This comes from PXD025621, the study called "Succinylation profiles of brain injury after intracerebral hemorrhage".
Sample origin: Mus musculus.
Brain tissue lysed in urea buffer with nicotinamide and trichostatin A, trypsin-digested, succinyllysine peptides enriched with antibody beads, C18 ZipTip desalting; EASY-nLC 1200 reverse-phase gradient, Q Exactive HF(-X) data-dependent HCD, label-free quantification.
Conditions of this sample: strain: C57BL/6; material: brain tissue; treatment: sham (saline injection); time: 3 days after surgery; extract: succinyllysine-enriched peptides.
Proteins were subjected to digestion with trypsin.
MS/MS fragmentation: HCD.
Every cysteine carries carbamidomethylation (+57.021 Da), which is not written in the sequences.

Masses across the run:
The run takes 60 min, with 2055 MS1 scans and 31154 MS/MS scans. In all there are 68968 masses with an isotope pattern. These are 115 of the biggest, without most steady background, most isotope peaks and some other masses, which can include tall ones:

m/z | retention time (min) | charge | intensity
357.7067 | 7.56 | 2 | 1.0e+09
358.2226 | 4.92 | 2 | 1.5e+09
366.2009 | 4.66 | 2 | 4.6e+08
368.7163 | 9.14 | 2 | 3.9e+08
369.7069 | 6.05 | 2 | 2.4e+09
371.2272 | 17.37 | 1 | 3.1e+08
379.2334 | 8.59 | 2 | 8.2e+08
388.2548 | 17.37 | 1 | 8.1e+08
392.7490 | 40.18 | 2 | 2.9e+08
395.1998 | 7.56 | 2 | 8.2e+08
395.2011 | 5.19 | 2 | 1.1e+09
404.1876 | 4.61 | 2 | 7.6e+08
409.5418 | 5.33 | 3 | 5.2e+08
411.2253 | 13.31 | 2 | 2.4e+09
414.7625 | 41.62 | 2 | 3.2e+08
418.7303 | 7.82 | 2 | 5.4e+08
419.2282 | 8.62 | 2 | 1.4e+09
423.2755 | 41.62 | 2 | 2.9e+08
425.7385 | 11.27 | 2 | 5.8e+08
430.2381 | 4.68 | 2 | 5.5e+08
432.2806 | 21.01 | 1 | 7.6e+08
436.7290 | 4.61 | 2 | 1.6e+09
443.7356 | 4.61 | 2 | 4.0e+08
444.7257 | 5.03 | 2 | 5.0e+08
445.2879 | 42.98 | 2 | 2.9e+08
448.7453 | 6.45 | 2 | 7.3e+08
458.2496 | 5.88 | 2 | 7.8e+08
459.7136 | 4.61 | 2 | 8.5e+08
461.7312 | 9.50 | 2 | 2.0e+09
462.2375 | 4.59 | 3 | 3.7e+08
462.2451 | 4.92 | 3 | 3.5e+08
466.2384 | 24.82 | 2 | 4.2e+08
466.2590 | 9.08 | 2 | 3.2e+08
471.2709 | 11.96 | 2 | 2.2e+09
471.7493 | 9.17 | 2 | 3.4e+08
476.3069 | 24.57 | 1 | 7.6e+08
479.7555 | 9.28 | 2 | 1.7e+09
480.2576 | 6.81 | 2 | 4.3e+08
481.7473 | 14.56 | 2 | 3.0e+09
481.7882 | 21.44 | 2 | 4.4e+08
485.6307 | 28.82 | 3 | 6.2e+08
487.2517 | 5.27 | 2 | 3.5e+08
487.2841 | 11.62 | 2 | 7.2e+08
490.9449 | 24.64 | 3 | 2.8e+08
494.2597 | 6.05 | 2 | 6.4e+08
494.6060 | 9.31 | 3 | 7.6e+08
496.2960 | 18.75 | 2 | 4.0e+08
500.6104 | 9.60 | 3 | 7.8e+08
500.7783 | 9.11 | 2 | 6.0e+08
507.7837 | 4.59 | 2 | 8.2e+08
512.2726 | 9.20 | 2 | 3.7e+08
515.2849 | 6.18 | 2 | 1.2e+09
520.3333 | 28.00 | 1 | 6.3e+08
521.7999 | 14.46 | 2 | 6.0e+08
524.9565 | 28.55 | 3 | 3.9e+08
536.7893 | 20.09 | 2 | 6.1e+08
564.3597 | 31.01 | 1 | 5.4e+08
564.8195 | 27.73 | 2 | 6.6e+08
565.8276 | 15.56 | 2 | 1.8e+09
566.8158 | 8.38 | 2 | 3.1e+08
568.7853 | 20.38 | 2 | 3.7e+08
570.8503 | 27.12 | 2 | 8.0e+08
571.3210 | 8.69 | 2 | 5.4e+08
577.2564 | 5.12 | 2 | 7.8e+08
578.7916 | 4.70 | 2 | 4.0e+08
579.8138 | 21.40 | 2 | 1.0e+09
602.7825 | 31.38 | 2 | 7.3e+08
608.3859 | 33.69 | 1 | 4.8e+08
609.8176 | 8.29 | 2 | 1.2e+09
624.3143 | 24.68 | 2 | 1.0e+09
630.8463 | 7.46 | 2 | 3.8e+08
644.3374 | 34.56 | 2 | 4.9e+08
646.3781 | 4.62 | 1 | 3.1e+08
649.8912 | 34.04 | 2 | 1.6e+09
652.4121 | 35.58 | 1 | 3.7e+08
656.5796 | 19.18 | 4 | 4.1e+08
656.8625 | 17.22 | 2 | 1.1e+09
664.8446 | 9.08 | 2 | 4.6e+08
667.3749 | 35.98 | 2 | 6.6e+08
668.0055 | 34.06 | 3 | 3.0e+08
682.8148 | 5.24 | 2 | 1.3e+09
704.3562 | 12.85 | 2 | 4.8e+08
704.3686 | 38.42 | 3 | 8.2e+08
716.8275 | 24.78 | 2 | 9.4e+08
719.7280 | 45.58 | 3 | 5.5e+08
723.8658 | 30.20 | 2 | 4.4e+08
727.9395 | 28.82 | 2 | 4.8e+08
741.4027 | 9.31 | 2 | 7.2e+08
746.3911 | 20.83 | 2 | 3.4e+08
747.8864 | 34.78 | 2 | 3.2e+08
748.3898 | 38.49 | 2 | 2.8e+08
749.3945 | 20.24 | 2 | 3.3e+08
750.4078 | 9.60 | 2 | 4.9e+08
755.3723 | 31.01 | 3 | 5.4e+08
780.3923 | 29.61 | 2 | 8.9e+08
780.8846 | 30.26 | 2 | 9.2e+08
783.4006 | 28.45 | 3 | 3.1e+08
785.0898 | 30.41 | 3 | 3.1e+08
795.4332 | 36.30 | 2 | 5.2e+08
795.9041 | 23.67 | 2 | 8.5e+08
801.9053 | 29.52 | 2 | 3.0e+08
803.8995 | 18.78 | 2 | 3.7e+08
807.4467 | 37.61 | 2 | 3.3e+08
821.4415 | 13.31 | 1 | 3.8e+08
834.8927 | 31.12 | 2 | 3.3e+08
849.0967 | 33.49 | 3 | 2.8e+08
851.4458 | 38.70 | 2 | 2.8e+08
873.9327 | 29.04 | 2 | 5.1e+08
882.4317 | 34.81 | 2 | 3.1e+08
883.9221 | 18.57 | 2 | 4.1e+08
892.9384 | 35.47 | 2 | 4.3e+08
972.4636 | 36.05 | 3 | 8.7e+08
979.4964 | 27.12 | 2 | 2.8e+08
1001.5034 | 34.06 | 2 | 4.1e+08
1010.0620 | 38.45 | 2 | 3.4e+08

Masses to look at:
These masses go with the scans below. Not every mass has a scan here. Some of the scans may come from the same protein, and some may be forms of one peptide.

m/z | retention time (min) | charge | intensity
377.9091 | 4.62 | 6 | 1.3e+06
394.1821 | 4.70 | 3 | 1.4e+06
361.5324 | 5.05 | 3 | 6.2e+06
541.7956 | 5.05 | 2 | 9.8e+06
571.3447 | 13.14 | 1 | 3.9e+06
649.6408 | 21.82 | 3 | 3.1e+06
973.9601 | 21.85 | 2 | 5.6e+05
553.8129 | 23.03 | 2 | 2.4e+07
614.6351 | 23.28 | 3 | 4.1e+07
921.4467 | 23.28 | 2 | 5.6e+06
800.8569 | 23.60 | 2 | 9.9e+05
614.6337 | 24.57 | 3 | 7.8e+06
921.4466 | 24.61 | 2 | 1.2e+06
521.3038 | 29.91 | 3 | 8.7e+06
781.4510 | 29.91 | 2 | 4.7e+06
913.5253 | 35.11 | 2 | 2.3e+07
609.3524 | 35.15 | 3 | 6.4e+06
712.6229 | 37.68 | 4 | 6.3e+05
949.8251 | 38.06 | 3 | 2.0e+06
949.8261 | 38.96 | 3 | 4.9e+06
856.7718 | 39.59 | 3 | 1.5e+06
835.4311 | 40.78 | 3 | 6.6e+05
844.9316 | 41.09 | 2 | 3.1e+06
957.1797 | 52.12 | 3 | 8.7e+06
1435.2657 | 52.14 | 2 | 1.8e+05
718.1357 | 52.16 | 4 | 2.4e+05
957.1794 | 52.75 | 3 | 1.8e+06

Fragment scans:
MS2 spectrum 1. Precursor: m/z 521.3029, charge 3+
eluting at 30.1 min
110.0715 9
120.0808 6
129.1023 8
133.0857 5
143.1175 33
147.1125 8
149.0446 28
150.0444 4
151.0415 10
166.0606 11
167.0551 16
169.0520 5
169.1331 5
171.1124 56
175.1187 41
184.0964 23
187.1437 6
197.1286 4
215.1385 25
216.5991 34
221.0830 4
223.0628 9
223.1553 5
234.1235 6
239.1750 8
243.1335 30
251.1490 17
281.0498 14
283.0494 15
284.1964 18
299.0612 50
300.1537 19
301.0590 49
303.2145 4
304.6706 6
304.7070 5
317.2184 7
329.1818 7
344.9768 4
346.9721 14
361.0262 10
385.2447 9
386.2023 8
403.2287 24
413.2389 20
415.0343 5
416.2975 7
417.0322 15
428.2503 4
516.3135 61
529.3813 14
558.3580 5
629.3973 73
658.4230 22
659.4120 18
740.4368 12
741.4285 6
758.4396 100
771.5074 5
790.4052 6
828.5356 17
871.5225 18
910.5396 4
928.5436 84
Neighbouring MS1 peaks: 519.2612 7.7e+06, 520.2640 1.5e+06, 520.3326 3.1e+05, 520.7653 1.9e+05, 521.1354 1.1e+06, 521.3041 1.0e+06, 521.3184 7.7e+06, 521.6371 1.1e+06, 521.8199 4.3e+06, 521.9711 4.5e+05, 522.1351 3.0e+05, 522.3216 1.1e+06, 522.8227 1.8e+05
Suggested sequence: IHPVDK[Succinyl]LTIQGLK
Estimated confidence: 90%
Fragment ions:
y6: 659.4120
b2: 251.1490
imm H: 110.0715
y1-18: 129.1023
y1: 147.1125
y3: 317.2184
b6: 790.4052
y5: 558.3580
a2: 223.1553
y4-17: 428.2503

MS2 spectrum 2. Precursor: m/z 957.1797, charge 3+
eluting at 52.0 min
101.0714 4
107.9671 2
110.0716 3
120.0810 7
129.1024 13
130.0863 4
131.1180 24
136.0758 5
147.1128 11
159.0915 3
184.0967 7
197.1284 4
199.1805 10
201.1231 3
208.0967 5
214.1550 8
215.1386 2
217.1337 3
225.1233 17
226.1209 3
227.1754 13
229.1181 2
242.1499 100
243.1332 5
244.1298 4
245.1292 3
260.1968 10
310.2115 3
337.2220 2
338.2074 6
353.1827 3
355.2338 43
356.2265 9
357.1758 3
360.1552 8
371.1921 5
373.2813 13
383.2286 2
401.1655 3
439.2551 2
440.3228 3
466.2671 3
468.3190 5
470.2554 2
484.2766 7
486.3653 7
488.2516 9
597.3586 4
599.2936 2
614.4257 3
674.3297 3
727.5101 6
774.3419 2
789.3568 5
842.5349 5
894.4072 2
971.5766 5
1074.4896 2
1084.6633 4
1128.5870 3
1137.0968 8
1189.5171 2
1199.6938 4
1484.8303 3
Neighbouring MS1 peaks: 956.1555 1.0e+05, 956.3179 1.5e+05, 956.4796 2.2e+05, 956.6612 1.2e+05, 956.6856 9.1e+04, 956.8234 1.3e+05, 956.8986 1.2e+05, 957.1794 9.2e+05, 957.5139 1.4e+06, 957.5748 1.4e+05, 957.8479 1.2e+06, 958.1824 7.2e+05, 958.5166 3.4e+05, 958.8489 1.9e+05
Suggested sequence: LQLLEPFDKWDGK[Succinyl]DLEDLQILIK
Estimated confidence: 90%
Other contenders: LQLLEPFDK[Succinyl]WDGKDLEDLQILIK - 10%
Fragment ions under the best match:
b2: 242.1499
b3: 355.2338
b2-17: 225.1233
internal LL: 227.1754
y1-18: 129.1024
y3: 373.2813
y1: 147.1128
internal LL-28: 199.1805
y2: 260.1968
internal PFDK: 488.2516
y18^2: 1137.0968
internal PFD: 360.1552
a2: 214.1550
y4: 486.3653
internal QLLE: 484.2766
imm F: 120.0810
y6: 727.5101
b3-17: 338.2074
internal LE: 243.1332
internal PFDKWD: 789.3568
y7: 842.5349
b4: 468.3190
y8: 971.5766
y1-17: 130.0863
imm Q: 101.0714
y10: 1199.6938
y9: 1084.6633
internal DK: 244.1298
b5: 597.3586
internal PF-28: 217.1337
y5: 614.4257
internal DLQ: 357.1758
internal PFDKW: 674.3297
internal PF: 245.1292
internal DL-28: 201.1231
a4: 440.3228
y12: 1484.8303
imm W: 159.0915
internal DGK[Succinyl]: 401.1655
internal DL: 229.1181
b3-18: 337.2220
internal LE-28: 215.1386

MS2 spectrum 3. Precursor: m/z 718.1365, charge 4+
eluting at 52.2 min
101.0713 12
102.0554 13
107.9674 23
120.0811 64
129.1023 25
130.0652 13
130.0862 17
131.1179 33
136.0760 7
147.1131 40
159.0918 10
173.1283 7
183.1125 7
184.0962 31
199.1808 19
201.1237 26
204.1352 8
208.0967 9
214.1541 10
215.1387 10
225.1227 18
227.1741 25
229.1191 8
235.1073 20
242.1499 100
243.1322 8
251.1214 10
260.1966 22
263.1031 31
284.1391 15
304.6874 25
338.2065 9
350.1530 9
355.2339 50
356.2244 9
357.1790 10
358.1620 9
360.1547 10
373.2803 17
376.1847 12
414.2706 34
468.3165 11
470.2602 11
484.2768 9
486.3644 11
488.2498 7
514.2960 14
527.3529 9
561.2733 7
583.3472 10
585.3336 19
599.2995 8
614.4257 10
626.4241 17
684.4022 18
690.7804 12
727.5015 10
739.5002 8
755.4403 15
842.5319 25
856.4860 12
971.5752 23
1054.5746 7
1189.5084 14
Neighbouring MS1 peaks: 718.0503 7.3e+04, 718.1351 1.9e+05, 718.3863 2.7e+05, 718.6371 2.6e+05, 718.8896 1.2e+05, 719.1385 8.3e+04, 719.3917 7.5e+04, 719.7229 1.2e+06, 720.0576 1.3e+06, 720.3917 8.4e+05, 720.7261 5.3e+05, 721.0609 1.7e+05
Same neutral mass as scan 2, in a different charge state and at about the same time. Recurring here: scan 2's y1, y2, y3, y4, y5, y6, y7 and y8.
Suggested sequence: LQLLEPFDKWDGK[Succinyl]DLEDLQILIK
Estimated confidence: 75%
Other contenders: LQLLEPFDK[Succinyl]WDGKDLEDLQILIK - 25%
Fragment ions under the best match:
b2: 242.1499
imm F: 120.0811
b3: 355.2339
y1: 147.1131
y7: 842.5319
y1-18: 129.1023
y8: 971.5752
y2: 260.1966
b2-17: 225.1227
y1-17: 130.0862
y3: 373.2803
imm E: 102.0554
imm Q: 101.0713
y4: 486.3644
b4: 468.3165
internal DLQI: 470.2602
imm W: 159.0918
y5: 614.4257
internal PFD: 360.1547
a2: 214.1541
y6: 727.5015
internal DLQ: 357.1790
b3-17: 338.2065
internal QLLE: 484.2768
internal DLE: 358.1620
internal PFDK: 488.2498

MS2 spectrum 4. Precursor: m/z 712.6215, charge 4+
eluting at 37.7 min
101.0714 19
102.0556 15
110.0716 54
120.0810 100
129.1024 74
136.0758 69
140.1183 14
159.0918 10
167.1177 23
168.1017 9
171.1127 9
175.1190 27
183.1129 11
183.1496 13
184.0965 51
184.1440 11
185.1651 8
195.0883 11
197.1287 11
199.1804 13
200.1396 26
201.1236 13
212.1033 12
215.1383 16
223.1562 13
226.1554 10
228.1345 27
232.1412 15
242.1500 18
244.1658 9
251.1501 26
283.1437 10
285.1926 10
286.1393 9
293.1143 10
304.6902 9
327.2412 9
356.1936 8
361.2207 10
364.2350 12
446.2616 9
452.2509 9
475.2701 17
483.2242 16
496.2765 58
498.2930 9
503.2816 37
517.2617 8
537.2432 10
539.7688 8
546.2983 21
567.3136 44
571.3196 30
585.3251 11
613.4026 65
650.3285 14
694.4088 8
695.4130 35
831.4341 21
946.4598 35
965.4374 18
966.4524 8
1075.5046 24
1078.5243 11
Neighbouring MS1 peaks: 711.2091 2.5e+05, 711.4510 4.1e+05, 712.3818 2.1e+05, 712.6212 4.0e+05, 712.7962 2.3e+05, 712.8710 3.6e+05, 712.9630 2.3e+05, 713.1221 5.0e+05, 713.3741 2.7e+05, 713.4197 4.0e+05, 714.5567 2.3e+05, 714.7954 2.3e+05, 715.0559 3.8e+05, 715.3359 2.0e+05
Suggested sequence: GHLDNISNNLLIGAINIEN[Deamidated]GK[Succinyl]ANSVR
Estimated confidence: 40%
Fragment ions:
imm H: 110.0716
y8: 946.4598
y1: 175.1190
y9: 1075.5046
y5: 546.2983
y7: 831.4341
b9: 965.4374
internal IGA: 242.1500
b9^2: 483.2242
imm E: 102.0556
b6: 650.3285
b4^2: 212.1033
b10: 1078.5243
b2: 195.0883
y3: 361.2207
b5: 537.2432
b10^2: 539.7688
internal GAIN: 356.1936

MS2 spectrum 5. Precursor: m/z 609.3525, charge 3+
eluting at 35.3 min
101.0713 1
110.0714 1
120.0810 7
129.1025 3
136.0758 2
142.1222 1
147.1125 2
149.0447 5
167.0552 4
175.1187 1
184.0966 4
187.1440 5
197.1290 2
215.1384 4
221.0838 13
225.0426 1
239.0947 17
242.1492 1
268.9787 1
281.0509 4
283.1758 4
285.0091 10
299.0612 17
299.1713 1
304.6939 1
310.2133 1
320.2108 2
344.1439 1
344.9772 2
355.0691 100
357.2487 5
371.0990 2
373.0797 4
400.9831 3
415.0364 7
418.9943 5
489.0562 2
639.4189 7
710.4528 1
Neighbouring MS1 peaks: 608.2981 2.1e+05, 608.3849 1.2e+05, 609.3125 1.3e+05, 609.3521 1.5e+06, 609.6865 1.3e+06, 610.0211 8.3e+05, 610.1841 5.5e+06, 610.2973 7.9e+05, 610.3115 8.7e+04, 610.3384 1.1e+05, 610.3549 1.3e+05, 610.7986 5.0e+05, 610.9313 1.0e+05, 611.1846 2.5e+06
Suggested sequence: LTIQGLK[Succinyl]DFAPGKPLK
Estimated confidence: 90%
Fragment ions:
y6: 639.4189
imm F: 120.0810
y3: 357.2487
a2: 187.1440
b2: 215.1384
y1-18: 129.1025
y1: 147.1125
y6^2: 320.2108
b2-18: 197.1290
y7: 710.4528
b3-18: 310.2133
imm Q: 101.0713

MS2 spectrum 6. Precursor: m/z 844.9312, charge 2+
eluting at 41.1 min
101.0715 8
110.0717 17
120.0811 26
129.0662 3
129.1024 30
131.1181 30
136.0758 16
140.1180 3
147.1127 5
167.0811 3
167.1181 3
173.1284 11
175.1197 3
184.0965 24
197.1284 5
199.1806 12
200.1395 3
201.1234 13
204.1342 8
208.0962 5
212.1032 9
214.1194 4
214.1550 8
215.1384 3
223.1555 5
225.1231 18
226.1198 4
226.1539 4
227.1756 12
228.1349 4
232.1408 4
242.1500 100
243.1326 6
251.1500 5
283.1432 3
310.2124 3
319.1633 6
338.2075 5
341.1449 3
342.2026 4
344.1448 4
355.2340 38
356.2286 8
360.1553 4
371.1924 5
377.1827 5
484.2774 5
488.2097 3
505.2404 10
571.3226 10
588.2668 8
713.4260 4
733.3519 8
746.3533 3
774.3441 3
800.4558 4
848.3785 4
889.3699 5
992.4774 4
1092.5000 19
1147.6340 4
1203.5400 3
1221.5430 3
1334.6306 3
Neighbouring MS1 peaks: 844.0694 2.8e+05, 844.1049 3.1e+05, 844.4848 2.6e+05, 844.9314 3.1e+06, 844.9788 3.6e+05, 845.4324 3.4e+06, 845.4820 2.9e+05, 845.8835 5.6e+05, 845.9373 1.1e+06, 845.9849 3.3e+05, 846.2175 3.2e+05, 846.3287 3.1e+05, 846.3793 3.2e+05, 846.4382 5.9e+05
Relative to scan 2, the neutral mass is about 1180.67 Da lighter. Recurring here: scan 2's b2, b3 and y1.
Suggested sequence: LQLLEPFDK[Succinyl]WDGK
Estimated confidence: 99%
Fragment ions:
b2: 242.1500
b3: 355.2340
y1-18: 129.1024
imm F: 120.0811
y8: 1092.5000
b2-17: 225.1231
internal LL-28: 199.1806
internal LL: 227.1756
y4: 505.2404
internal PFDK[Succinyl]: 588.2668
y2: 204.1342
imm Q: 101.0715
y5: 733.3519
a2: 214.1550
y3: 319.1633
internal LE: 243.1326
b3-17: 338.2075
internal QLLE: 484.2774
y1: 147.1127
internal PFDK[Succinyl]WD: 889.3699
internal PFD: 360.1553
y6: 848.3785
internal DK[Succinyl]: 344.1448
internal LE-28: 215.1384
y10: 1334.6306
y4-17: 488.2097
y9: 1221.5430
y9-18: 1203.5400
internal PFDK[Succinyl]W: 774.3441

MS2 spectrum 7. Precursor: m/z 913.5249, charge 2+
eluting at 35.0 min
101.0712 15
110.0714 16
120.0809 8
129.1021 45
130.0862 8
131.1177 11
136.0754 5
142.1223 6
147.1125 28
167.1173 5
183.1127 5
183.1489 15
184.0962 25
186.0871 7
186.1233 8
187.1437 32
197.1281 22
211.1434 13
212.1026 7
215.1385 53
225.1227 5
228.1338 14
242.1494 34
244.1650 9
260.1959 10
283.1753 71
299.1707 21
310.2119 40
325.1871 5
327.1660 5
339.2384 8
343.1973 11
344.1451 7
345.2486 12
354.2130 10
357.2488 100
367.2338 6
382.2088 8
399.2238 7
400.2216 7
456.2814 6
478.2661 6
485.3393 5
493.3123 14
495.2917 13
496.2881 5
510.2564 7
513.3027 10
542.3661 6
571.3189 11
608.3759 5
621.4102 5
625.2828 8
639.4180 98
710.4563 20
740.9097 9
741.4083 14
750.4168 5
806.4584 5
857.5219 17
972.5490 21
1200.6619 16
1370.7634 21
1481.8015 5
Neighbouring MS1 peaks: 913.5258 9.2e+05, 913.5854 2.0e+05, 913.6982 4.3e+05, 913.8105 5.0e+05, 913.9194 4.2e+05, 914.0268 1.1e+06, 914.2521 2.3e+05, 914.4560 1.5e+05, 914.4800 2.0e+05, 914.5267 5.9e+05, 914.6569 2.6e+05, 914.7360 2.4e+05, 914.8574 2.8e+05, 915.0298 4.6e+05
The same neutral mass as scan 5, at another charge and at about the same time. Shared peaks include that scan's b2, y1, y3, y6 and y7.
Suggested sequence: LTIQGLK[Succinyl]DFAPGKPLK
Estimated confidence: 99%
Fragment ions:
y3: 357.2488
y6: 639.4180
internal PGK: 283.1753
b2: 215.1385
y1-18: 129.1021
b3-18: 310.2119
internal IQ: 242.1494
a2: 187.1437
y1: 147.1125
b2-18: 197.1281
y9: 972.5490
internal IQG: 299.1707
y12: 1370.7634
y7: 710.4563
y8: 857.5219
y10: 1200.6619
internal PL-28: 183.1489
imm Q: 101.0712
internal PGKPL: 493.3123
y13-17^2: 741.4083
internal PL: 211.1434
b5-18: 495.2917
internal TIQ: 343.1973
b5: 513.3027
y2: 260.1959
internal APGK: 354.2130
y13-18^2: 740.9097
y1-17: 130.0862
imm F: 120.0809
y3-18: 339.2384
internal GK: 186.1233
internal QG: 186.0871
internal GLK[Succinyl]: 399.2238
internal K[Succinyl]D: 344.1451
b4: 456.2814
y9-17^2: 478.2661
y5: 542.3661
y13-17: 1481.8015
b6-18: 608.3759
internal TIQ-18: 325.1871
y4: 485.3393
y14^2: 806.4584

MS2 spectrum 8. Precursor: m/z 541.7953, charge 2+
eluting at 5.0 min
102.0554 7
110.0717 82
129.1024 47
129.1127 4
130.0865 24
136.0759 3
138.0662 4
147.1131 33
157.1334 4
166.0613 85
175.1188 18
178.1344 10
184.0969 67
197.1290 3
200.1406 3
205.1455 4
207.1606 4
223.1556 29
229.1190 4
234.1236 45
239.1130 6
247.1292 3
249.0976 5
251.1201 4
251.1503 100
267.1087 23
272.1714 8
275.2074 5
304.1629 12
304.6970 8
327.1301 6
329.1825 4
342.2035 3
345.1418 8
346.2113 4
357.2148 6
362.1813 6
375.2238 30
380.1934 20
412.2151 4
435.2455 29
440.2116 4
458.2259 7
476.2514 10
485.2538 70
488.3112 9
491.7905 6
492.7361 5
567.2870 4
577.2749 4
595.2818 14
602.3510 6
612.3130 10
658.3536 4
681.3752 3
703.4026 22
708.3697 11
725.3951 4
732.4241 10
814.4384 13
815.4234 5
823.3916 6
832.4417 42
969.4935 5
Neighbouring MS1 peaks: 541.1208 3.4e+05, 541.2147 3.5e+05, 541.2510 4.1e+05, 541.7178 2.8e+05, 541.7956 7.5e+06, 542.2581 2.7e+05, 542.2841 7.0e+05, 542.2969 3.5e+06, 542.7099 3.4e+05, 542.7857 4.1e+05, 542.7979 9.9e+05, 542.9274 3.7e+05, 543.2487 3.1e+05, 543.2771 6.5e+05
Suggested sequence: IHETNLK[Succinyl]K
Estimated confidence: 99%
Fragment ions:
b2: 251.1503
imm H: 110.0717
y7^2: 485.2538
y1-18: 129.1024
y6: 832.4417
y1: 147.1131
y2: 375.2238
a2: 223.1556
y1-17: 130.0865
internal HE: 267.1087
y5: 703.4026
b3: 380.1934
b5: 595.2818
y6-18: 814.4384
b6: 708.3697
y7-18^2: 476.2514
y3: 488.3112
internal ETN: 345.1418
internal ETNL: 458.2259
imm E: 102.0554
internal ETN-18: 327.1301
internal HE-28: 239.1130
b3-18: 362.1813
y2-18: 357.2148
y4: 602.3510
y7: 969.4935
internal HE-18: 249.0976
b5-18: 577.2749
internal TNL: 329.1825
a5: 567.2870
internal LK[Succinyl]: 342.2035

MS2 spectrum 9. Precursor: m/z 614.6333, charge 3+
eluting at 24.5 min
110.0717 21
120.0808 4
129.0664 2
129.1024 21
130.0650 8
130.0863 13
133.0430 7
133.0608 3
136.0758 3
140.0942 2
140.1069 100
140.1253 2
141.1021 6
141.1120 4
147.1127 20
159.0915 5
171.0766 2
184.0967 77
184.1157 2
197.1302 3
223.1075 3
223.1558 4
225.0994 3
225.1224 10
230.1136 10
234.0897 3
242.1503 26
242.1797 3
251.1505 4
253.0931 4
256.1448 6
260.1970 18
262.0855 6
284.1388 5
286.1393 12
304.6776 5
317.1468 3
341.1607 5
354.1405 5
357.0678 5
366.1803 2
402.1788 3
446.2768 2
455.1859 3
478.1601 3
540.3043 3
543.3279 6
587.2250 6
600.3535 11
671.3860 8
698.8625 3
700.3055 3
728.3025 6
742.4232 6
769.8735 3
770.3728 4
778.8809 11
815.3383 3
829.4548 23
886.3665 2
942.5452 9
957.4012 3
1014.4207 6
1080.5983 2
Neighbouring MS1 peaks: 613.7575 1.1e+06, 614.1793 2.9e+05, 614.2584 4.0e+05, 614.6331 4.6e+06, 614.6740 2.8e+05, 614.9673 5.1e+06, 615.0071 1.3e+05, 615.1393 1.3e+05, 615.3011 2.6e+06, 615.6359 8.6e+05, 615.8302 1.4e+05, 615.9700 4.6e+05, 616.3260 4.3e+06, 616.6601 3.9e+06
Suggested sequence: GK[Succinyl]CTTDHISAAGPWLK
Estimated confidence: 99%
Fragment ions:
y8: 829.4548
imm H: 110.0717
y1-18: 129.1024
y1: 147.1127
y2: 260.1970
y1-17: 130.0863
b2: 286.1393
y14^2: 778.8809
y5: 600.3535
internal SAA: 230.1136
y9: 942.5452
y6: 671.3860
imm C(cam): 133.0430
y7: 742.4232
y4: 543.3279
internal TDH: 354.1405
imm W: 159.0915
internal GPW: 341.1607
y14-17^2: 770.3728
y10^2: 540.3043
y13^2: 698.8625
internal TTDH: 455.1859
internal CTTD: 478.1601
y14-18^2: 769.8735
y3: 446.2768

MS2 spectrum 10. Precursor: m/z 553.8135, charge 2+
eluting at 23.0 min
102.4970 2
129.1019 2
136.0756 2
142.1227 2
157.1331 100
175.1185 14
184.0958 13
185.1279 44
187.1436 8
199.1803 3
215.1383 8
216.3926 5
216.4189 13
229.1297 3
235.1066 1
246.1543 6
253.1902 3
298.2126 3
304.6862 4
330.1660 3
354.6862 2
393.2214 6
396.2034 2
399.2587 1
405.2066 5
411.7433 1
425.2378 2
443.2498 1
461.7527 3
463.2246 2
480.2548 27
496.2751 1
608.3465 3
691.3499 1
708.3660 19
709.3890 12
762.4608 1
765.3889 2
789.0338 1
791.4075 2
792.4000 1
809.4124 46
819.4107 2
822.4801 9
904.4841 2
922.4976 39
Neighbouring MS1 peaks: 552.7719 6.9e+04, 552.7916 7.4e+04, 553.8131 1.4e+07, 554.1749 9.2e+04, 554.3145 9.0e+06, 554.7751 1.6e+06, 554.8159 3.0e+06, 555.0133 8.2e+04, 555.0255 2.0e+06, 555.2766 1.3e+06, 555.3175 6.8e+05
Suggested sequence: AIITK[Succinyl]SFAR
Estimated confidence: 99%
Fragment ions:
a2: 157.1331
y6: 809.4124
b2: 185.1279
y7: 922.4976
y4: 480.2548
y5: 708.3660
y1: 175.1185
internal IT: 215.1383
internal IT-28: 187.1436
y3: 393.2214
y2: 246.1543
y6^2: 405.2066
internal TK[Succinyl]: 330.1660
y7^2: 461.7527
b3: 298.2126
y2-17: 229.1297
y5^2: 354.6862
y4-17: 463.2246
y6-18: 791.4075
y7-18: 904.4841
y6-18^2: 396.2034
internal ITK[Succinyl]-18: 425.2378
internal SF: 235.1066
b4: 399.2587
internal ITK[Succinyl]: 443.2498

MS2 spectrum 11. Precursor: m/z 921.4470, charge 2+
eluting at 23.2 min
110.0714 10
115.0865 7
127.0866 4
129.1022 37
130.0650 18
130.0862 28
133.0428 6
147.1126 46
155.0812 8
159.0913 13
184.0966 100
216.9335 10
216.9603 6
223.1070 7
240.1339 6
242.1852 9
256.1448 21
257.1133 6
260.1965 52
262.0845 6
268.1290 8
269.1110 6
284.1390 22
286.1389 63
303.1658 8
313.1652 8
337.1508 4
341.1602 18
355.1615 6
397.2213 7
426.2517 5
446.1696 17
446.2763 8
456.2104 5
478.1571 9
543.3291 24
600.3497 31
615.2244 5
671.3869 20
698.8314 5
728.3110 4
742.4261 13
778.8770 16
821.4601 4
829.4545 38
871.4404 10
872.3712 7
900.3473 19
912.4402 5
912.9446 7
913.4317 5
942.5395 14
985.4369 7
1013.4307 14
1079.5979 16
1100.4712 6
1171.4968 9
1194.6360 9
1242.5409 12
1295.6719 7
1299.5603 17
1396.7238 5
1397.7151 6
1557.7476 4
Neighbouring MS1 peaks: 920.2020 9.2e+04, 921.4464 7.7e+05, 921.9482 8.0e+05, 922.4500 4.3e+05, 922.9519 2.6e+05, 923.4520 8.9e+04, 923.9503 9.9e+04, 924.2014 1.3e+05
The same neutral mass as scan 9, in a different charge state. The peaks in common include scan 9's y3, y4, y5, y6, y7, y8, y9 and y14^2.
Suggested sequence: GK[Succinyl]CTTDHISAAGPWLK
Estimated confidence: 99%
Fragment ions:
b2: 286.1389
y2: 260.1965
y1: 147.1126
y8: 829.4545
y1-18: 129.1022
y5: 600.3497
y1-17: 130.0862
y4: 543.3291
internal PW: 284.1390
internal PW-28: 256.1448
y6: 671.3869
b7: 900.3473
internal GPW: 341.1602
b12: 1299.5603
b3: 446.1696
y10: 1079.5979
y14^2: 778.8770
y9: 942.5395
b8: 1013.4307
imm W: 159.0913
y7: 742.4261
b11: 1242.5409
imm H: 110.0714
b10: 1171.4968
y2-18: 242.1852
internal CTTD: 478.1571
y3: 446.2763
b2-18: 268.1290
internal GP: 155.0812
y12: 1295.6719
parent-18^2 M+1: 912.9446
a8: 985.4369
internal PWL: 397.2213
y13 M+1: 1397.7151
internal CT: 262.0845
imm C(cam): 133.0428
b2-17: 269.1110
b9: 1100.4712
y13: 1396.7238
parent-18^2: 912.4402
internal GP-28: 127.0866

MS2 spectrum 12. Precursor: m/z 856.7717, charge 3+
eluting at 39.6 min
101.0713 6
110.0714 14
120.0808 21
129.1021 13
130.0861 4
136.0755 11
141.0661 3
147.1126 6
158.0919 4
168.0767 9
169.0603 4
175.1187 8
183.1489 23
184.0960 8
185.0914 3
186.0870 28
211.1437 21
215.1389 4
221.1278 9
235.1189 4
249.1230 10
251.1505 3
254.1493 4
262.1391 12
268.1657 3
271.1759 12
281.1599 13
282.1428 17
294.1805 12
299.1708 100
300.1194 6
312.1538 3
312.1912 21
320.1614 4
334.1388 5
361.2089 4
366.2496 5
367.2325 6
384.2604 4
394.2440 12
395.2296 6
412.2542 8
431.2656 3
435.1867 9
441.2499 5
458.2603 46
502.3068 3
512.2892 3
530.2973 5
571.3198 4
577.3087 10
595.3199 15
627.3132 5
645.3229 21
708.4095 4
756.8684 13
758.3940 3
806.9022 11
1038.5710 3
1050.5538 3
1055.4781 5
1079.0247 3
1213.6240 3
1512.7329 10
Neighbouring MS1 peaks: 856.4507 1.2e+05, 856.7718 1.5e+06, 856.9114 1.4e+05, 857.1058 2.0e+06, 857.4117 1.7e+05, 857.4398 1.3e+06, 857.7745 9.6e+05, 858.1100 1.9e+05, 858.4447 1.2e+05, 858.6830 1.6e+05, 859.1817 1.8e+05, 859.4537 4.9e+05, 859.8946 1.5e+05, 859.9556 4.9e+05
Suggested sequence: QGLLPLTFADPSDYNK[Succinyl]IHPVDK
Estimated confidence: 99%
Fragment ions:
b3: 299.1708
y4: 458.2603
b2: 186.0870
internal LP-28: 183.1489
imm F: 120.0808
internal PLT: 312.1912
internal LP: 211.1437
internal PLTFAD: 645.3229
b3-17: 282.1428
y5: 595.3199
imm H: 110.0714
y12^2: 756.8684
b3-18: 281.1599
y1-18: 129.1021
b4-18: 394.2440
y2: 262.1391
internal PLT-18: 294.1805
a3: 271.1759
imm Y: 136.0755
y5-18: 577.3087
y12: 1512.7329
internal TF: 249.1230
internal TFAD: 435.1867
internal TF-28: 221.1278
b2-18: 168.0767
b4: 412.2542
y1: 147.1126
internal DPS: 300.1194
a1: 101.0713
b4-17: 395.2296
internal FAD: 334.1388
internal PLTFA: 530.2973
a4: 384.2604
internal LT: 215.1389
y6: 708.4095
a2: 158.0919
internal HP: 235.1189
internal TFA: 320.1614
b2-17: 169.0603
y1-17: 130.0861
y3: 361.2089
internal PVD: 312.1538
internal PS: 185.0914
y9: 1213.6240
internal IH: 251.1505
y8: 1050.5538
y18^2: 1079.0247

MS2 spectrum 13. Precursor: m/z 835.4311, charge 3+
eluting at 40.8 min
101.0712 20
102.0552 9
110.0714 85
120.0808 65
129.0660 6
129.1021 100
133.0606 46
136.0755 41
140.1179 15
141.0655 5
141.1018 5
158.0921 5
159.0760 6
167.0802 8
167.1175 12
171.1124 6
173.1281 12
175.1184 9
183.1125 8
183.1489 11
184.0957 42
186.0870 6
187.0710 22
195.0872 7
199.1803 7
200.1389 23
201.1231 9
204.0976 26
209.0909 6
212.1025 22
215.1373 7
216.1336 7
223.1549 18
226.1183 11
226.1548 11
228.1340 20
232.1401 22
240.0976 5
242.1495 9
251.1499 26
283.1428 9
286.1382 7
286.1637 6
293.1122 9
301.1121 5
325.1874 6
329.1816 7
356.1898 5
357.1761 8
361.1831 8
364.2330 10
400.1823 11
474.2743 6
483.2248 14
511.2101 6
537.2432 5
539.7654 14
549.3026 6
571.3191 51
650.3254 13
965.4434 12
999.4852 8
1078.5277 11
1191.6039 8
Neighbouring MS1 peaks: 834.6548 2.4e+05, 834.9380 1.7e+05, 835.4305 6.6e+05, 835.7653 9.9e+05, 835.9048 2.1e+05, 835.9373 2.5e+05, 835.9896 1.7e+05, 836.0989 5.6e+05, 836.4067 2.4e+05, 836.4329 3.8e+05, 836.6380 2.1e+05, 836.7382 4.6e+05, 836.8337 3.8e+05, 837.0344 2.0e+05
Suggested sequence: GHLDNISNNLLIGAINIENGK[Succinyl]AN
Estimated confidence: 40%
Fragment ions:
imm H: 110.0714
y1: 133.0606
y2: 204.0976
y2-17: 187.0710
b4^2: 212.1025
b10^2: 539.7654
b9^2: 483.2248
b6: 650.3254
b9: 965.4434
b10: 1078.5277
internal NGK[Succinyl]: 400.1823
imm E: 102.0552
internal IGA: 242.1495
b11: 1191.6039
internal NIE: 357.1761
b2: 195.0872
y2-18: 186.0870
b5: 537.2432
internal ENG: 301.1121
internal GAIN: 356.1898

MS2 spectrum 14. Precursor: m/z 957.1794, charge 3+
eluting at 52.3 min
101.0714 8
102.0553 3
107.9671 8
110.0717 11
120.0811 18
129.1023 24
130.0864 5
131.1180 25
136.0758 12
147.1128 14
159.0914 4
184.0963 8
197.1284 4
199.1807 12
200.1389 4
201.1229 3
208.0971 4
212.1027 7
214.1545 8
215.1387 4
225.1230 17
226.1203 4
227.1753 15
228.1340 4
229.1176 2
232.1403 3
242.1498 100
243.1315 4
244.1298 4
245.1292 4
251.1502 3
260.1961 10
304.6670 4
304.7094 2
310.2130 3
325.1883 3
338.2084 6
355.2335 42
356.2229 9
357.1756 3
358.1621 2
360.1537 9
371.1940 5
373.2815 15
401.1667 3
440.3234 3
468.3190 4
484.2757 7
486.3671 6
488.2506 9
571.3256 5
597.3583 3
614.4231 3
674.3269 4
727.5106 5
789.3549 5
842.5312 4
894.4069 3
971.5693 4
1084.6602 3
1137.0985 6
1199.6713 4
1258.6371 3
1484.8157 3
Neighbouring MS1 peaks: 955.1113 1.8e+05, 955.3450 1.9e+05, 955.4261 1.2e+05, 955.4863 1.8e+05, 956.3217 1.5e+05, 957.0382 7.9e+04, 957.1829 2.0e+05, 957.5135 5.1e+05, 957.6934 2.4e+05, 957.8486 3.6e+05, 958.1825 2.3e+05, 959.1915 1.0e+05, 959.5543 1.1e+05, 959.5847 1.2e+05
The same precursor as scan 2 and at about the same time. Shared peaks include that scan's y5, y6, y7, y8, y9, y10, y12 and y18^2.
Suggested sequence: LQLLEPFDKWDGK[Succinyl]DLEDLQILIK
Estimated confidence: 95%
Other contenders: LQLLEPFDK[Succinyl]WDGKDLEDLQILIK - 5%
Fragment ions under the best match:
b2: 242.1498
b3: 355.2335
y1-18: 129.1023
imm F: 120.0811
b2-17: 225.1230
internal LL: 227.1753
y3: 373.2815
y1: 147.1128
internal LL-28: 199.1807
y2: 260.1961
internal PFDK: 488.2506
internal PFD: 360.1537
a2: 214.1545
imm Q: 101.0714
internal QLLE: 484.2757
y4: 486.3671
y18^2: 1137.0985
b3-17: 338.2084
internal PFDKWD: 789.3549
y6: 727.5106
y1-17: 130.0864
imm W: 159.0914
y7: 842.5312
y8: 971.5693
b4: 468.3190
y10: 1199.6713
internal PFDKW: 674.3269
internal DK: 244.1298
internal LE: 243.1315
internal PF: 245.1292
internal LE-28: 215.1387
y12: 1484.8157
a4: 440.3234
internal DL-28: 201.1229
imm E: 102.0553
y9: 1084.6602
b5: 597.3583
internal DLQ: 357.1756
y5: 614.4231
internal DGK[Succinyl]: 401.1667
internal DL: 229.1176
internal DLE: 358.1621

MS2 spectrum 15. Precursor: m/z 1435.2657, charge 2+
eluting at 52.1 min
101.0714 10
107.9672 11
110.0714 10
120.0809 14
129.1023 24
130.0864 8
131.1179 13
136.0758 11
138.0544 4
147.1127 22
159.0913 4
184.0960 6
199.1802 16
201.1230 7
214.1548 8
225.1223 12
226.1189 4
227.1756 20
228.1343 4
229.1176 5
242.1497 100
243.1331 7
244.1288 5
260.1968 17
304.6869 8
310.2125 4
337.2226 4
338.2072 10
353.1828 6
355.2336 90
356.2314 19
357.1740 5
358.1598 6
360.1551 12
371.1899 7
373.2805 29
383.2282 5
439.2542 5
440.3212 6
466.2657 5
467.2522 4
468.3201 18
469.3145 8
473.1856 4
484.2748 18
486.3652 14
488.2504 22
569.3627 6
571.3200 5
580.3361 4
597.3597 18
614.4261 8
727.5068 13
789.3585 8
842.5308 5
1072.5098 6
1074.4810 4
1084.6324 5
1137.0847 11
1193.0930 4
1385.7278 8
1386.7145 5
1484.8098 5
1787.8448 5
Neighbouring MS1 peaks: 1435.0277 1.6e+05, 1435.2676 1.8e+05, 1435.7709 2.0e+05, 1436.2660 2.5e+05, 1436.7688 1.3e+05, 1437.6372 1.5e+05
The same neutral mass as scan 2, in a different charge state and at about the same time. Recurring here: that scan's y2, y3, y4, y5, y6, y7, y12 and y18^2.
Suggested sequence: LQLLEPFDKWDGK[Succinyl]DLEDLQILIK
Estimated confidence: 95%
Fragment ions:
b2: 242.1497
b3: 355.2336
y3: 373.2805
y1-18: 129.1023
y1: 147.1127
internal PFDK: 488.2504
internal LL: 227.1756
b4: 468.3201
internal QLLE: 484.2748
b5: 597.3597
y2: 260.1968
internal LL-28: 199.1802
y4: 486.3652
imm F: 120.0809
y6: 727.5068
internal PFD: 360.1551
b2-17: 225.1223
y18^2: 1137.0847
imm Q: 101.0714
b3-17: 338.2072
internal PFDKWD: 789.3585
y5: 614.4261
a2: 214.1548
y1-17: 130.0864
internal LE: 243.1331
internal DL-28: 201.1230
a4: 440.3212
a5: 569.3627
internal DLE: 358.1598
internal DL: 229.1176
y7: 842.5308
internal DK: 244.1288
y12: 1484.8098
internal DLQ: 357.1740
y19-17^2: 1193.0930
imm W: 159.0913
internal DLED: 473.1856
b3-18: 337.2226
b5-17: 580.3361

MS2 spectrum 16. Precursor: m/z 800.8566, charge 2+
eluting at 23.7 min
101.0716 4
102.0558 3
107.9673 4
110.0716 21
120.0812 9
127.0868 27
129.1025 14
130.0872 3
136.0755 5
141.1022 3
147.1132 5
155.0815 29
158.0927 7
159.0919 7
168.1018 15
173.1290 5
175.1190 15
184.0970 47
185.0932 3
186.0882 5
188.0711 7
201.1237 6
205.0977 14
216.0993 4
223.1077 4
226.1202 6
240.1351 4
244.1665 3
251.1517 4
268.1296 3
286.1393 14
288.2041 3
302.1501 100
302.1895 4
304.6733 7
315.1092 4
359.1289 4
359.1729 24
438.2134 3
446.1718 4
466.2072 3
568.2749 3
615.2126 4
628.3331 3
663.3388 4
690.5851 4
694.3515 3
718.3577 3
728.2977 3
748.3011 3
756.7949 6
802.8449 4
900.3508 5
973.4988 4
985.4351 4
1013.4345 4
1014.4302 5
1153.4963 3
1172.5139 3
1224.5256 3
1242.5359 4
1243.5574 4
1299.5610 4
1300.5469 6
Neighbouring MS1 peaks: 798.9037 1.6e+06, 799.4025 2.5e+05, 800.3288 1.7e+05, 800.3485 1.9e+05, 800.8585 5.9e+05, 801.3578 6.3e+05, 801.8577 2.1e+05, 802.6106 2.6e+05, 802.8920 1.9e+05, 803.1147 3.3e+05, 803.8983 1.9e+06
Compared with scan 9, this peptide measures about 241.18 Da lighter. The peaks in common include that scan's b2. Shifted by that mass: scan 9's y3 to 205.0977 (y1 here), y4 to 302.1501 (y2 here), y5 to 359.1729 (y3 here).
Suggested sequence: GK[Succinyl]CTTDHISAAGPW
Estimated confidence: 90%
Fragment ions:
y2: 302.1501
y3: 359.1729
imm H: 110.0716
y1: 205.0977
b2: 286.1393
imm W: 159.0919
internal AGP: 226.1202
b7: 900.3508
b8 M+1: 1014.4302
a8: 985.4351
b12: 1299.5610
b3: 446.1718
b11: 1242.5359
b8: 1013.4345
b2-18: 268.1296
b10-18: 1153.4963
b11-18: 1224.5256

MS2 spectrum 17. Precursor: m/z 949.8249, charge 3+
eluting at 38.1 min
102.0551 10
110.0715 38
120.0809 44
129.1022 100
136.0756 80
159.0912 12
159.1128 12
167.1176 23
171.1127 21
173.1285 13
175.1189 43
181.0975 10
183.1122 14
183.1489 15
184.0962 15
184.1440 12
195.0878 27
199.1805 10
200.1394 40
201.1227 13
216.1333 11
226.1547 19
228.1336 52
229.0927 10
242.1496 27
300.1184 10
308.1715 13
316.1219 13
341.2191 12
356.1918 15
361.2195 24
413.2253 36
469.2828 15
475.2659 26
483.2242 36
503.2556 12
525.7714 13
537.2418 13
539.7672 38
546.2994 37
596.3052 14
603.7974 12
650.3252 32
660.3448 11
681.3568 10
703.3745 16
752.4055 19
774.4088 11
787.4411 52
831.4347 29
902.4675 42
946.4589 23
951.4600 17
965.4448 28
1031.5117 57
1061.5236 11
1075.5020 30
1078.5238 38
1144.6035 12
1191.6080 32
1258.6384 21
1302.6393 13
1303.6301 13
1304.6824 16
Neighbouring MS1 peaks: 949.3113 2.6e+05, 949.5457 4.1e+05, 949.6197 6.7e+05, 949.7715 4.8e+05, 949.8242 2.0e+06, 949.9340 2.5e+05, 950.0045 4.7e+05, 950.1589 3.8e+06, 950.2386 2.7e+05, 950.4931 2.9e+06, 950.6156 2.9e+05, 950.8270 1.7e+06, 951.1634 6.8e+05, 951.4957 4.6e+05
Suggested sequence: GHLDNISNNLLIGAINIEN[Deamidated]GK[Succinyl]ANSVR
Estimated confidence: 90%
Fragment ions:
y1: 175.1189
imm H: 110.0715
b10^2: 539.7672
b10: 1078.5238
y5: 546.2994
b9^2: 483.2242
b11: 1191.6080
b6: 650.3252
y9: 1075.5020
y7: 831.4347
b9: 965.4448
b2: 195.0878
internal IGA: 242.1496
y4: 475.2659
y3: 361.2195
y8: 946.4589
b12: 1304.6824
internal GAIN: 356.1918
b11^2: 596.3052
b3: 308.1715
b5: 537.2418
y11: 1302.6393
internal NLL: 341.2191
y6: 774.4088
b13^2: 681.3568
imm E: 102.0551

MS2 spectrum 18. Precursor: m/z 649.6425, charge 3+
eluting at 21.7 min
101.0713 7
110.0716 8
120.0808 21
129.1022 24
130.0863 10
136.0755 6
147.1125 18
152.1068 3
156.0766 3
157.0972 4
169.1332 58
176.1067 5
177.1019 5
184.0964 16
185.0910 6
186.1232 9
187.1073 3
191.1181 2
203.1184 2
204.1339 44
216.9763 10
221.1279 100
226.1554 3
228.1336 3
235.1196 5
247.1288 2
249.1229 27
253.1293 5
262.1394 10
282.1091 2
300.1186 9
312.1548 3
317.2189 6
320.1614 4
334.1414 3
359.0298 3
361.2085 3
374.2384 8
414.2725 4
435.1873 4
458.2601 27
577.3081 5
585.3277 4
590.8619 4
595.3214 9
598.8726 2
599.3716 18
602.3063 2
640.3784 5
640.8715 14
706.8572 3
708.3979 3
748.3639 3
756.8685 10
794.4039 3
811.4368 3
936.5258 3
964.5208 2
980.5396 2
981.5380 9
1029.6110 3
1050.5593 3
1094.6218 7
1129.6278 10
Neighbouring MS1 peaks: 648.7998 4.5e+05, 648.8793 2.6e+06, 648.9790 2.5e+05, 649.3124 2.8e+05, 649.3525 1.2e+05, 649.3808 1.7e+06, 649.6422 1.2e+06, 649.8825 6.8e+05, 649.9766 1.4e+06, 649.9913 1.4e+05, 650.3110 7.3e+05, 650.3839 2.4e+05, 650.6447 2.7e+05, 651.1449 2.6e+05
Compared with scan 12, the neutral mass is about 621.39 Da lighter. The peaks in common include that scan's y1, y2, y3, y4, y5, y6, y8 and y12^2.
Suggested sequence: TFADPSDYNK[Succinyl]IHPVDK
Estimated confidence: 90%
Fragment ions:
a2: 221.1279
y4: 458.2601
b2: 249.1229
y1-18: 129.1022
imm F: 120.0808
y1: 147.1125
y1-17: 130.0863
y2: 262.1394
y12^2: 756.8685
internal DPS: 300.1186
y5: 595.3214
imm H: 110.0716
internal PS: 185.0910
imm Y: 136.0755
internal HP: 235.1196
y5-18: 577.3081
b4: 435.1873
internal PS-28: 157.0972
b3: 320.1614
y8: 1050.5593
y6: 708.3979
internal PVD: 312.1548
y3: 361.2085
y12-17^2: 748.3639
internal FAD: 334.1414
internal DPS-18: 282.1091

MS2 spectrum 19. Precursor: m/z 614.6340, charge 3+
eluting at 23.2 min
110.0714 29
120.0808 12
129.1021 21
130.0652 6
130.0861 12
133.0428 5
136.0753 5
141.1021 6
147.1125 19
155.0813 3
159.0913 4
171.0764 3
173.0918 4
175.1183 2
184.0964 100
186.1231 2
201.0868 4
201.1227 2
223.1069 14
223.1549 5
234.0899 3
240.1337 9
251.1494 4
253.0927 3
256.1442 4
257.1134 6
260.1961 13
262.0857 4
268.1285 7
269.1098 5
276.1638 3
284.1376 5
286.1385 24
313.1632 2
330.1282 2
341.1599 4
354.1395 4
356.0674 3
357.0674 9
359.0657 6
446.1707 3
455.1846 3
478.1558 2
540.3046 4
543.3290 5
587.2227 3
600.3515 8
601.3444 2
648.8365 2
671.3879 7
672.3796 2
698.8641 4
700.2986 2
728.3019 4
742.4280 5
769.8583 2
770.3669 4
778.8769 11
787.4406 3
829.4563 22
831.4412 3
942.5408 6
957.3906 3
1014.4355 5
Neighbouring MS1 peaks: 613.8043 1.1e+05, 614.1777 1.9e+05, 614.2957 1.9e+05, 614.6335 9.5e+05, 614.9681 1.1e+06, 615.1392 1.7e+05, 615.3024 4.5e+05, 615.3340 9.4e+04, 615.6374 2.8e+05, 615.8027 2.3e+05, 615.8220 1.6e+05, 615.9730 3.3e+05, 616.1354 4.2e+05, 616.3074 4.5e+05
Same neutral mass as scan 11, at another charge and at about the same time. Recurring here: scan 11's y2, y4, y5, y6, y7, y8, y9 and y14^2.
Suggested sequence: GK[Succinyl]CTTDHISAAGPWLK
Estimated confidence: 99%
Fragment ions:
imm H: 110.0714
b2: 286.1385
y8: 829.4563
y1-18: 129.1021
y1: 147.1125
y2: 260.1961
y1-17: 130.0861
y14^2: 778.8769
y5: 600.3515
y6: 671.3879
b2-18: 268.1285
y9: 942.5408
y7: 742.4280
y4: 543.3290
b2-17: 269.1098
imm C(cam): 133.0428
y13^2: 698.8641
y14-17^2: 770.3669
internal GPW: 341.1599
internal TDH: 354.1395
imm W: 159.0913
y10^2: 540.3046
b3: 446.1707

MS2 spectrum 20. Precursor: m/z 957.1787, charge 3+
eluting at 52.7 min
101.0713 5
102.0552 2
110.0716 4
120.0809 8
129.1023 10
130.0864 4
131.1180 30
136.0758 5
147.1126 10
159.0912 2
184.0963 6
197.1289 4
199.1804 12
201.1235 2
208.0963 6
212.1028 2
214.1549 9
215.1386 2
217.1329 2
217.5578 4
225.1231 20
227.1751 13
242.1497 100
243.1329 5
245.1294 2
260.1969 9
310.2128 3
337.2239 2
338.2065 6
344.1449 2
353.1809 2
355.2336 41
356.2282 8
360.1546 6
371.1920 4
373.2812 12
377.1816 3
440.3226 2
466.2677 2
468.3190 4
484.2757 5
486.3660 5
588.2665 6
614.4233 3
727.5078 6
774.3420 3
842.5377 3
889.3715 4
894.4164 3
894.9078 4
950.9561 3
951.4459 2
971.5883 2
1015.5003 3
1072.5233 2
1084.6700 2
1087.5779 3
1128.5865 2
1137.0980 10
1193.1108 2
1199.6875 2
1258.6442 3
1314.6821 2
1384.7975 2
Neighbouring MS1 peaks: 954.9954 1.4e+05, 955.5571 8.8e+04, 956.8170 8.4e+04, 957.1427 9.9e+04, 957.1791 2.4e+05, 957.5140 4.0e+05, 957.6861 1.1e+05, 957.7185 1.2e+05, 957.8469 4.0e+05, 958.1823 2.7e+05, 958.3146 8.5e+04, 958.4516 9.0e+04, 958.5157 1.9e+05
The same precursor as scan 14 and at about the same time. A modification may sit on another residue here, which would move the fragments between the two sites. The peaks in common include that scan's y3, y4, y5, y6, y7, y9, y10 and y18^2.
Suggested sequence: LQLLEPFDK[Succinyl]WDGKDLEDLQILIK
Estimated confidence: 75%
Other contenders: LQLLEPFDKWDGK[Succinyl]DLEDLQILIK - 25%
Fragment ions under the best match:
b2: 242.1497
b3: 355.2336
b2-17: 225.1231
internal LL: 227.1751
internal LL-28: 199.1804
y3: 373.2812
y1-18: 129.1023
y18^2: 1137.0980
y1: 147.1126
y2: 260.1969
a2: 214.1549
imm F: 120.0809
b3-17: 338.2065
internal PFD: 360.1546
y6: 727.5078
internal PFDK[Succinyl]: 588.2665
y4: 486.3660
imm Q: 101.0713
internal QLLE: 484.2757
internal LE: 243.1329
internal PFDK[Succinyl]WD: 889.3715
b4: 468.3190
y1-17: 130.0864
internal PFDK[Succinyl]W: 774.3420
y5: 614.4233
y7: 842.5377
a4: 440.3226
internal PF-28: 217.1329
imm W: 159.0912
internal PF: 245.1294
y12: 1384.7975
b3-18: 337.2239
y10: 1199.6875
y18-17^2: 1128.5865
internal LE-28: 215.1386
y21^2: 1314.6821
imm E: 102.0552
y9: 1084.6700
internal DK[Succinyl]: 344.1449

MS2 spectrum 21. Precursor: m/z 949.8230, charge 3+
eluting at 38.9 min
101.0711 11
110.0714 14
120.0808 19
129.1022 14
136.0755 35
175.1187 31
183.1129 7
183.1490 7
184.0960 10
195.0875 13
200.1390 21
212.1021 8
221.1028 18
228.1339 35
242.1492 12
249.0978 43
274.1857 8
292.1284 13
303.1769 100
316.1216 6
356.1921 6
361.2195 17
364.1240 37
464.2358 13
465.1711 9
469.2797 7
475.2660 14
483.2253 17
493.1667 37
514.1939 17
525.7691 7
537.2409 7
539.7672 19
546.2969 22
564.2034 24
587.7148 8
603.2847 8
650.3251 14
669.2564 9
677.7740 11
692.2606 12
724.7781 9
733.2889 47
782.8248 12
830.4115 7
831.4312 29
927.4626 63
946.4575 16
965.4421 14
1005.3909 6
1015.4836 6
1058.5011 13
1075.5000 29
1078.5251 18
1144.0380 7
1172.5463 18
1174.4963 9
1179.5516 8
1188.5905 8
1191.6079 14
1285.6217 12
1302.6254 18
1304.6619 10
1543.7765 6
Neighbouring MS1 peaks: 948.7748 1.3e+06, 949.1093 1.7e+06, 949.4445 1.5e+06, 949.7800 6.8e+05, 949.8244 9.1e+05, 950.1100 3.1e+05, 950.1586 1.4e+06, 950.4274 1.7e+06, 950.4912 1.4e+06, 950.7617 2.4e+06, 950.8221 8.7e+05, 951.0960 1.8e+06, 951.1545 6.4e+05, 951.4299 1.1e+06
Same precursor as scan 17. The peaks in common include scan 17's y1, y3, y4, y5, y7, y8, y9 and y11.
Suggested sequence: GHLDNISNNLLIGAINIEN[Deamidated]GK[Succinyl]ANSVR
Estimated confidence: 90%
Fragment ions:
y1: 175.1187
y9: 1075.5000
y7: 831.4312
y5: 546.2969
b10^2: 539.7672
b10: 1078.5251
y11: 1302.6254
b9^2: 483.2253
y3: 361.2195
y8: 946.4575
b6: 650.3251
b11: 1191.6079
y4: 475.2660
b9: 965.4421
imm H: 110.0714
b2: 195.0875
internal IGA: 242.1492
y10: 1188.5905
b4^2: 212.1021
y2: 274.1857
b5: 537.2409
internal GAIN: 356.1921
y14: 1543.7765

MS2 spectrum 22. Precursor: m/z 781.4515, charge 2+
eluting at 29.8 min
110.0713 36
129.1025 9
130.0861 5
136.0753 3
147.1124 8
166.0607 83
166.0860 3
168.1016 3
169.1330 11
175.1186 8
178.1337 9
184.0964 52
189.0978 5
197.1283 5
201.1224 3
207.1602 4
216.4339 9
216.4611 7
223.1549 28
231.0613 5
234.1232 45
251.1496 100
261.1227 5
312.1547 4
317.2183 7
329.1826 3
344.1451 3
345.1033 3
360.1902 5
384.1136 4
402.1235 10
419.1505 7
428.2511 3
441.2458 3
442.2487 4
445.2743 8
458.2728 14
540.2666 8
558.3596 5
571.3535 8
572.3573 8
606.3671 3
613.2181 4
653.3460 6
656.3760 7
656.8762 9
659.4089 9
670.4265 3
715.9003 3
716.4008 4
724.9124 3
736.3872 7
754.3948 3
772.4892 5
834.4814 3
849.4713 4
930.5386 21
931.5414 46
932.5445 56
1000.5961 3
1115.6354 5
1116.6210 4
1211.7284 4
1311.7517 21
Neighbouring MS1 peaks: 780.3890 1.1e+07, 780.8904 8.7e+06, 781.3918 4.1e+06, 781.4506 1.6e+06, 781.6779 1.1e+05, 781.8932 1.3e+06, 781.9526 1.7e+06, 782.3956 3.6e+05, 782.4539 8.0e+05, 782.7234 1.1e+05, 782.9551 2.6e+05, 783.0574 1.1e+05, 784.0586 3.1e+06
Same neutral mass as scan 1, at another charge and at about the same time. Shared peaks include scan 1's b2, y1, y3, y5 and y6.
Suggested sequence: IHPVDK[Succinyl]LTIQGLK
Estimated confidence: 99%
Fragment ions:
b2: 251.1496
imm H: 110.0713
a2: 223.1549
y11: 1311.7517
y1-18: 129.1025
y6: 659.4089
y11^2 M+1: 656.8762
y1: 147.1124
internal PVDK[Succinyl]: 540.2666
y4: 445.2743
y3: 317.2183
y11^2: 656.3760
internal PVDK[Succinyl]L: 653.3460
y9: 1115.6354
y7: 772.4892
y1-17: 130.0861
y5: 558.3596
y12-17^2: 716.4008
internal PVD: 312.1547
y4-17: 428.2511
y8: 1000.5961
y12-18^2: 715.9003
internal PVDK[Succinyl]LT: 754.3948
y12^2: 724.9124

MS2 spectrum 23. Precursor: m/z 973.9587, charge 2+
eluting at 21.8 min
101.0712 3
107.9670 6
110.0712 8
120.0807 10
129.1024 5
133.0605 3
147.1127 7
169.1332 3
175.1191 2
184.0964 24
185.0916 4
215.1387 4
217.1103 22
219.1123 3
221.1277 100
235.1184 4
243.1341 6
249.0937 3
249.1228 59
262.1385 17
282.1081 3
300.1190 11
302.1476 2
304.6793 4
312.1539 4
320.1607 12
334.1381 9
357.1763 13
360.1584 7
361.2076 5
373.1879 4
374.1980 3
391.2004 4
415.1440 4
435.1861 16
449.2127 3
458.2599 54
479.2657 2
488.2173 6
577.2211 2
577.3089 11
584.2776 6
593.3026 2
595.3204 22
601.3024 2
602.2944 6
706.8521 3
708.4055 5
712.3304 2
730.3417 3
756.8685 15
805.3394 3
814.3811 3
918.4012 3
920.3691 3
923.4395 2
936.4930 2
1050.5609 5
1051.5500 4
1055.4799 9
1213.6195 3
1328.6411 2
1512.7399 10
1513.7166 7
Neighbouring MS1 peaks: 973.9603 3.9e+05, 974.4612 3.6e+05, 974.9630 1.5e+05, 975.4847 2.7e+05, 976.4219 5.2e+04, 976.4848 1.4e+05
The same neutral mass as scan 18, in a different charge state and at about the same time. The peaks in common include that scan's y1, y2, y3, y4, y5, y6, y8 and y12^2.
Suggested sequence: TFADPSDYNK[Succinyl]IHPVDK
Estimated confidence: 90%
Fragment ions:
a2: 221.1277
b2: 249.1228
y4: 458.2599
y5: 595.3204
y2: 262.1385
b4: 435.1861
y12^2: 756.8685
b3: 320.1607
y5-18: 577.3089
internal DPS: 300.1190
y12: 1512.7399
imm F: 120.0807
internal FAD: 334.1381
imm H: 110.0712
y1: 147.1127
y3: 361.2076
y6: 708.4055
y8: 1050.5609
y1-18: 129.1024
internal PS: 185.0916
internal PVD: 312.1539
internal HP: 235.1184
internal DPSD: 415.1440
y9: 1213.6195
internal DPS-18: 282.1081
internal PSDYNK[Succinyl]: 805.3394
internal HPVD: 449.2127
y13^2: 814.3811
internal FA: 219.1123
y15^2: 923.4395
b3-18: 302.1476
y10: 1328.6411
internal PSDYN: 577.2211
internal NK[Succinyl]IH: 593.3026

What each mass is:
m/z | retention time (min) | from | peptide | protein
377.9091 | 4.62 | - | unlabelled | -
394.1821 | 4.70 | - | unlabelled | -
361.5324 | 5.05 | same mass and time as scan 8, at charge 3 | IHETNLK[Succinyl]K | Aco2
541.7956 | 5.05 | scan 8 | IHETNLK[Succinyl]K | Aco2
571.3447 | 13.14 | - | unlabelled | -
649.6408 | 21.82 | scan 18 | TFADPSDYNK[Succinyl]IHPVDK | Aco2
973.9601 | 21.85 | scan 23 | TFADPSDYNK[Succinyl]IHPVDK | Aco2
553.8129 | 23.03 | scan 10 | AIITK[Succinyl]SFAR | Aco2
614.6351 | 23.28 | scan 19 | GK[Succinyl]CTTDHISAAGPWLK | Aco2
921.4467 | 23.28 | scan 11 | GK[Succinyl]CTTDHISAAGPWLK | Aco2
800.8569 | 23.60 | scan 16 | GK[Succinyl]CTTDHISAAGPW | Aco2
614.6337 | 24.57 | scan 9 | GK[Succinyl]CTTDHISAAGPWLK | Aco2
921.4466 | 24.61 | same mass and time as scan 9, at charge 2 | GK[Succinyl]CTTDHISAAGPWLK | Aco2
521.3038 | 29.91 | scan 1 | IHPVDK[Succinyl]LTIQGLK | Aco2
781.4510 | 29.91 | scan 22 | IHPVDK[Succinyl]LTIQGLK | Aco2
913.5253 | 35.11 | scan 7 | LTIQGLK[Succinyl]DFAPGKPLK | Aco2
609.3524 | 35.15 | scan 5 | LTIQGLK[Succinyl]DFAPGKPLK | Aco2
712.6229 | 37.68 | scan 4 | GHLDNISNNLLIGAINIEN[Deamidated]GK[Succinyl]ANSVR (only a guess) | Aco2, if the peptide is right
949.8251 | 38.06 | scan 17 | GHLDNISNNLLIGAINIEN[Deamidated]GK[Succinyl]ANSVR | Aco2
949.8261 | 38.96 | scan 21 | GHLDNISNNLLIGAINIEN[Deamidated]GK[Succinyl]ANSVR | Aco2
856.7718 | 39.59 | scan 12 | QGLLPLTFADPSDYNK[Succinyl]IHPVDK | Aco2
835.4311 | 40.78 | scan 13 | GHLDNISNNLLIGAINIENGK[Succinyl]AN (only a guess) | Aco2, if the peptide is right
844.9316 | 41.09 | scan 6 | LQLLEPFDK[Succinyl]WDGK | Aco2
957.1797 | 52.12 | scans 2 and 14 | LQLLEPFDKWDGK[Succinyl]DLEDLQILIK (site uncertain) | Aco2
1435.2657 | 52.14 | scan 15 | LQLLEPFDKWDGK[Succinyl]DLEDLQILIK | Aco2
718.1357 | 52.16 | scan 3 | LQLLEPFDKWDGK[Succinyl]DLEDLQILIK (site uncertain) | Aco2
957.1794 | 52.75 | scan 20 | LQLLEPFDK[Succinyl]WDGKDLEDLQILIK (site uncertain) | Aco2

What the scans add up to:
- Scans 1, 2, 3, 5, 6, 7, 8, 9, 10, 11, 12, 14, 15, 16, 17, 18, 19, 20, 21, 22 and 23: 11 peptides of Aconitate hydratase, mitochondrial (Aco2, Q99KI0). These scans cover residues 565-587, 590-605, 608-633 and 685-739 of its 780 residues. Scans 4 and 13 may belong here too.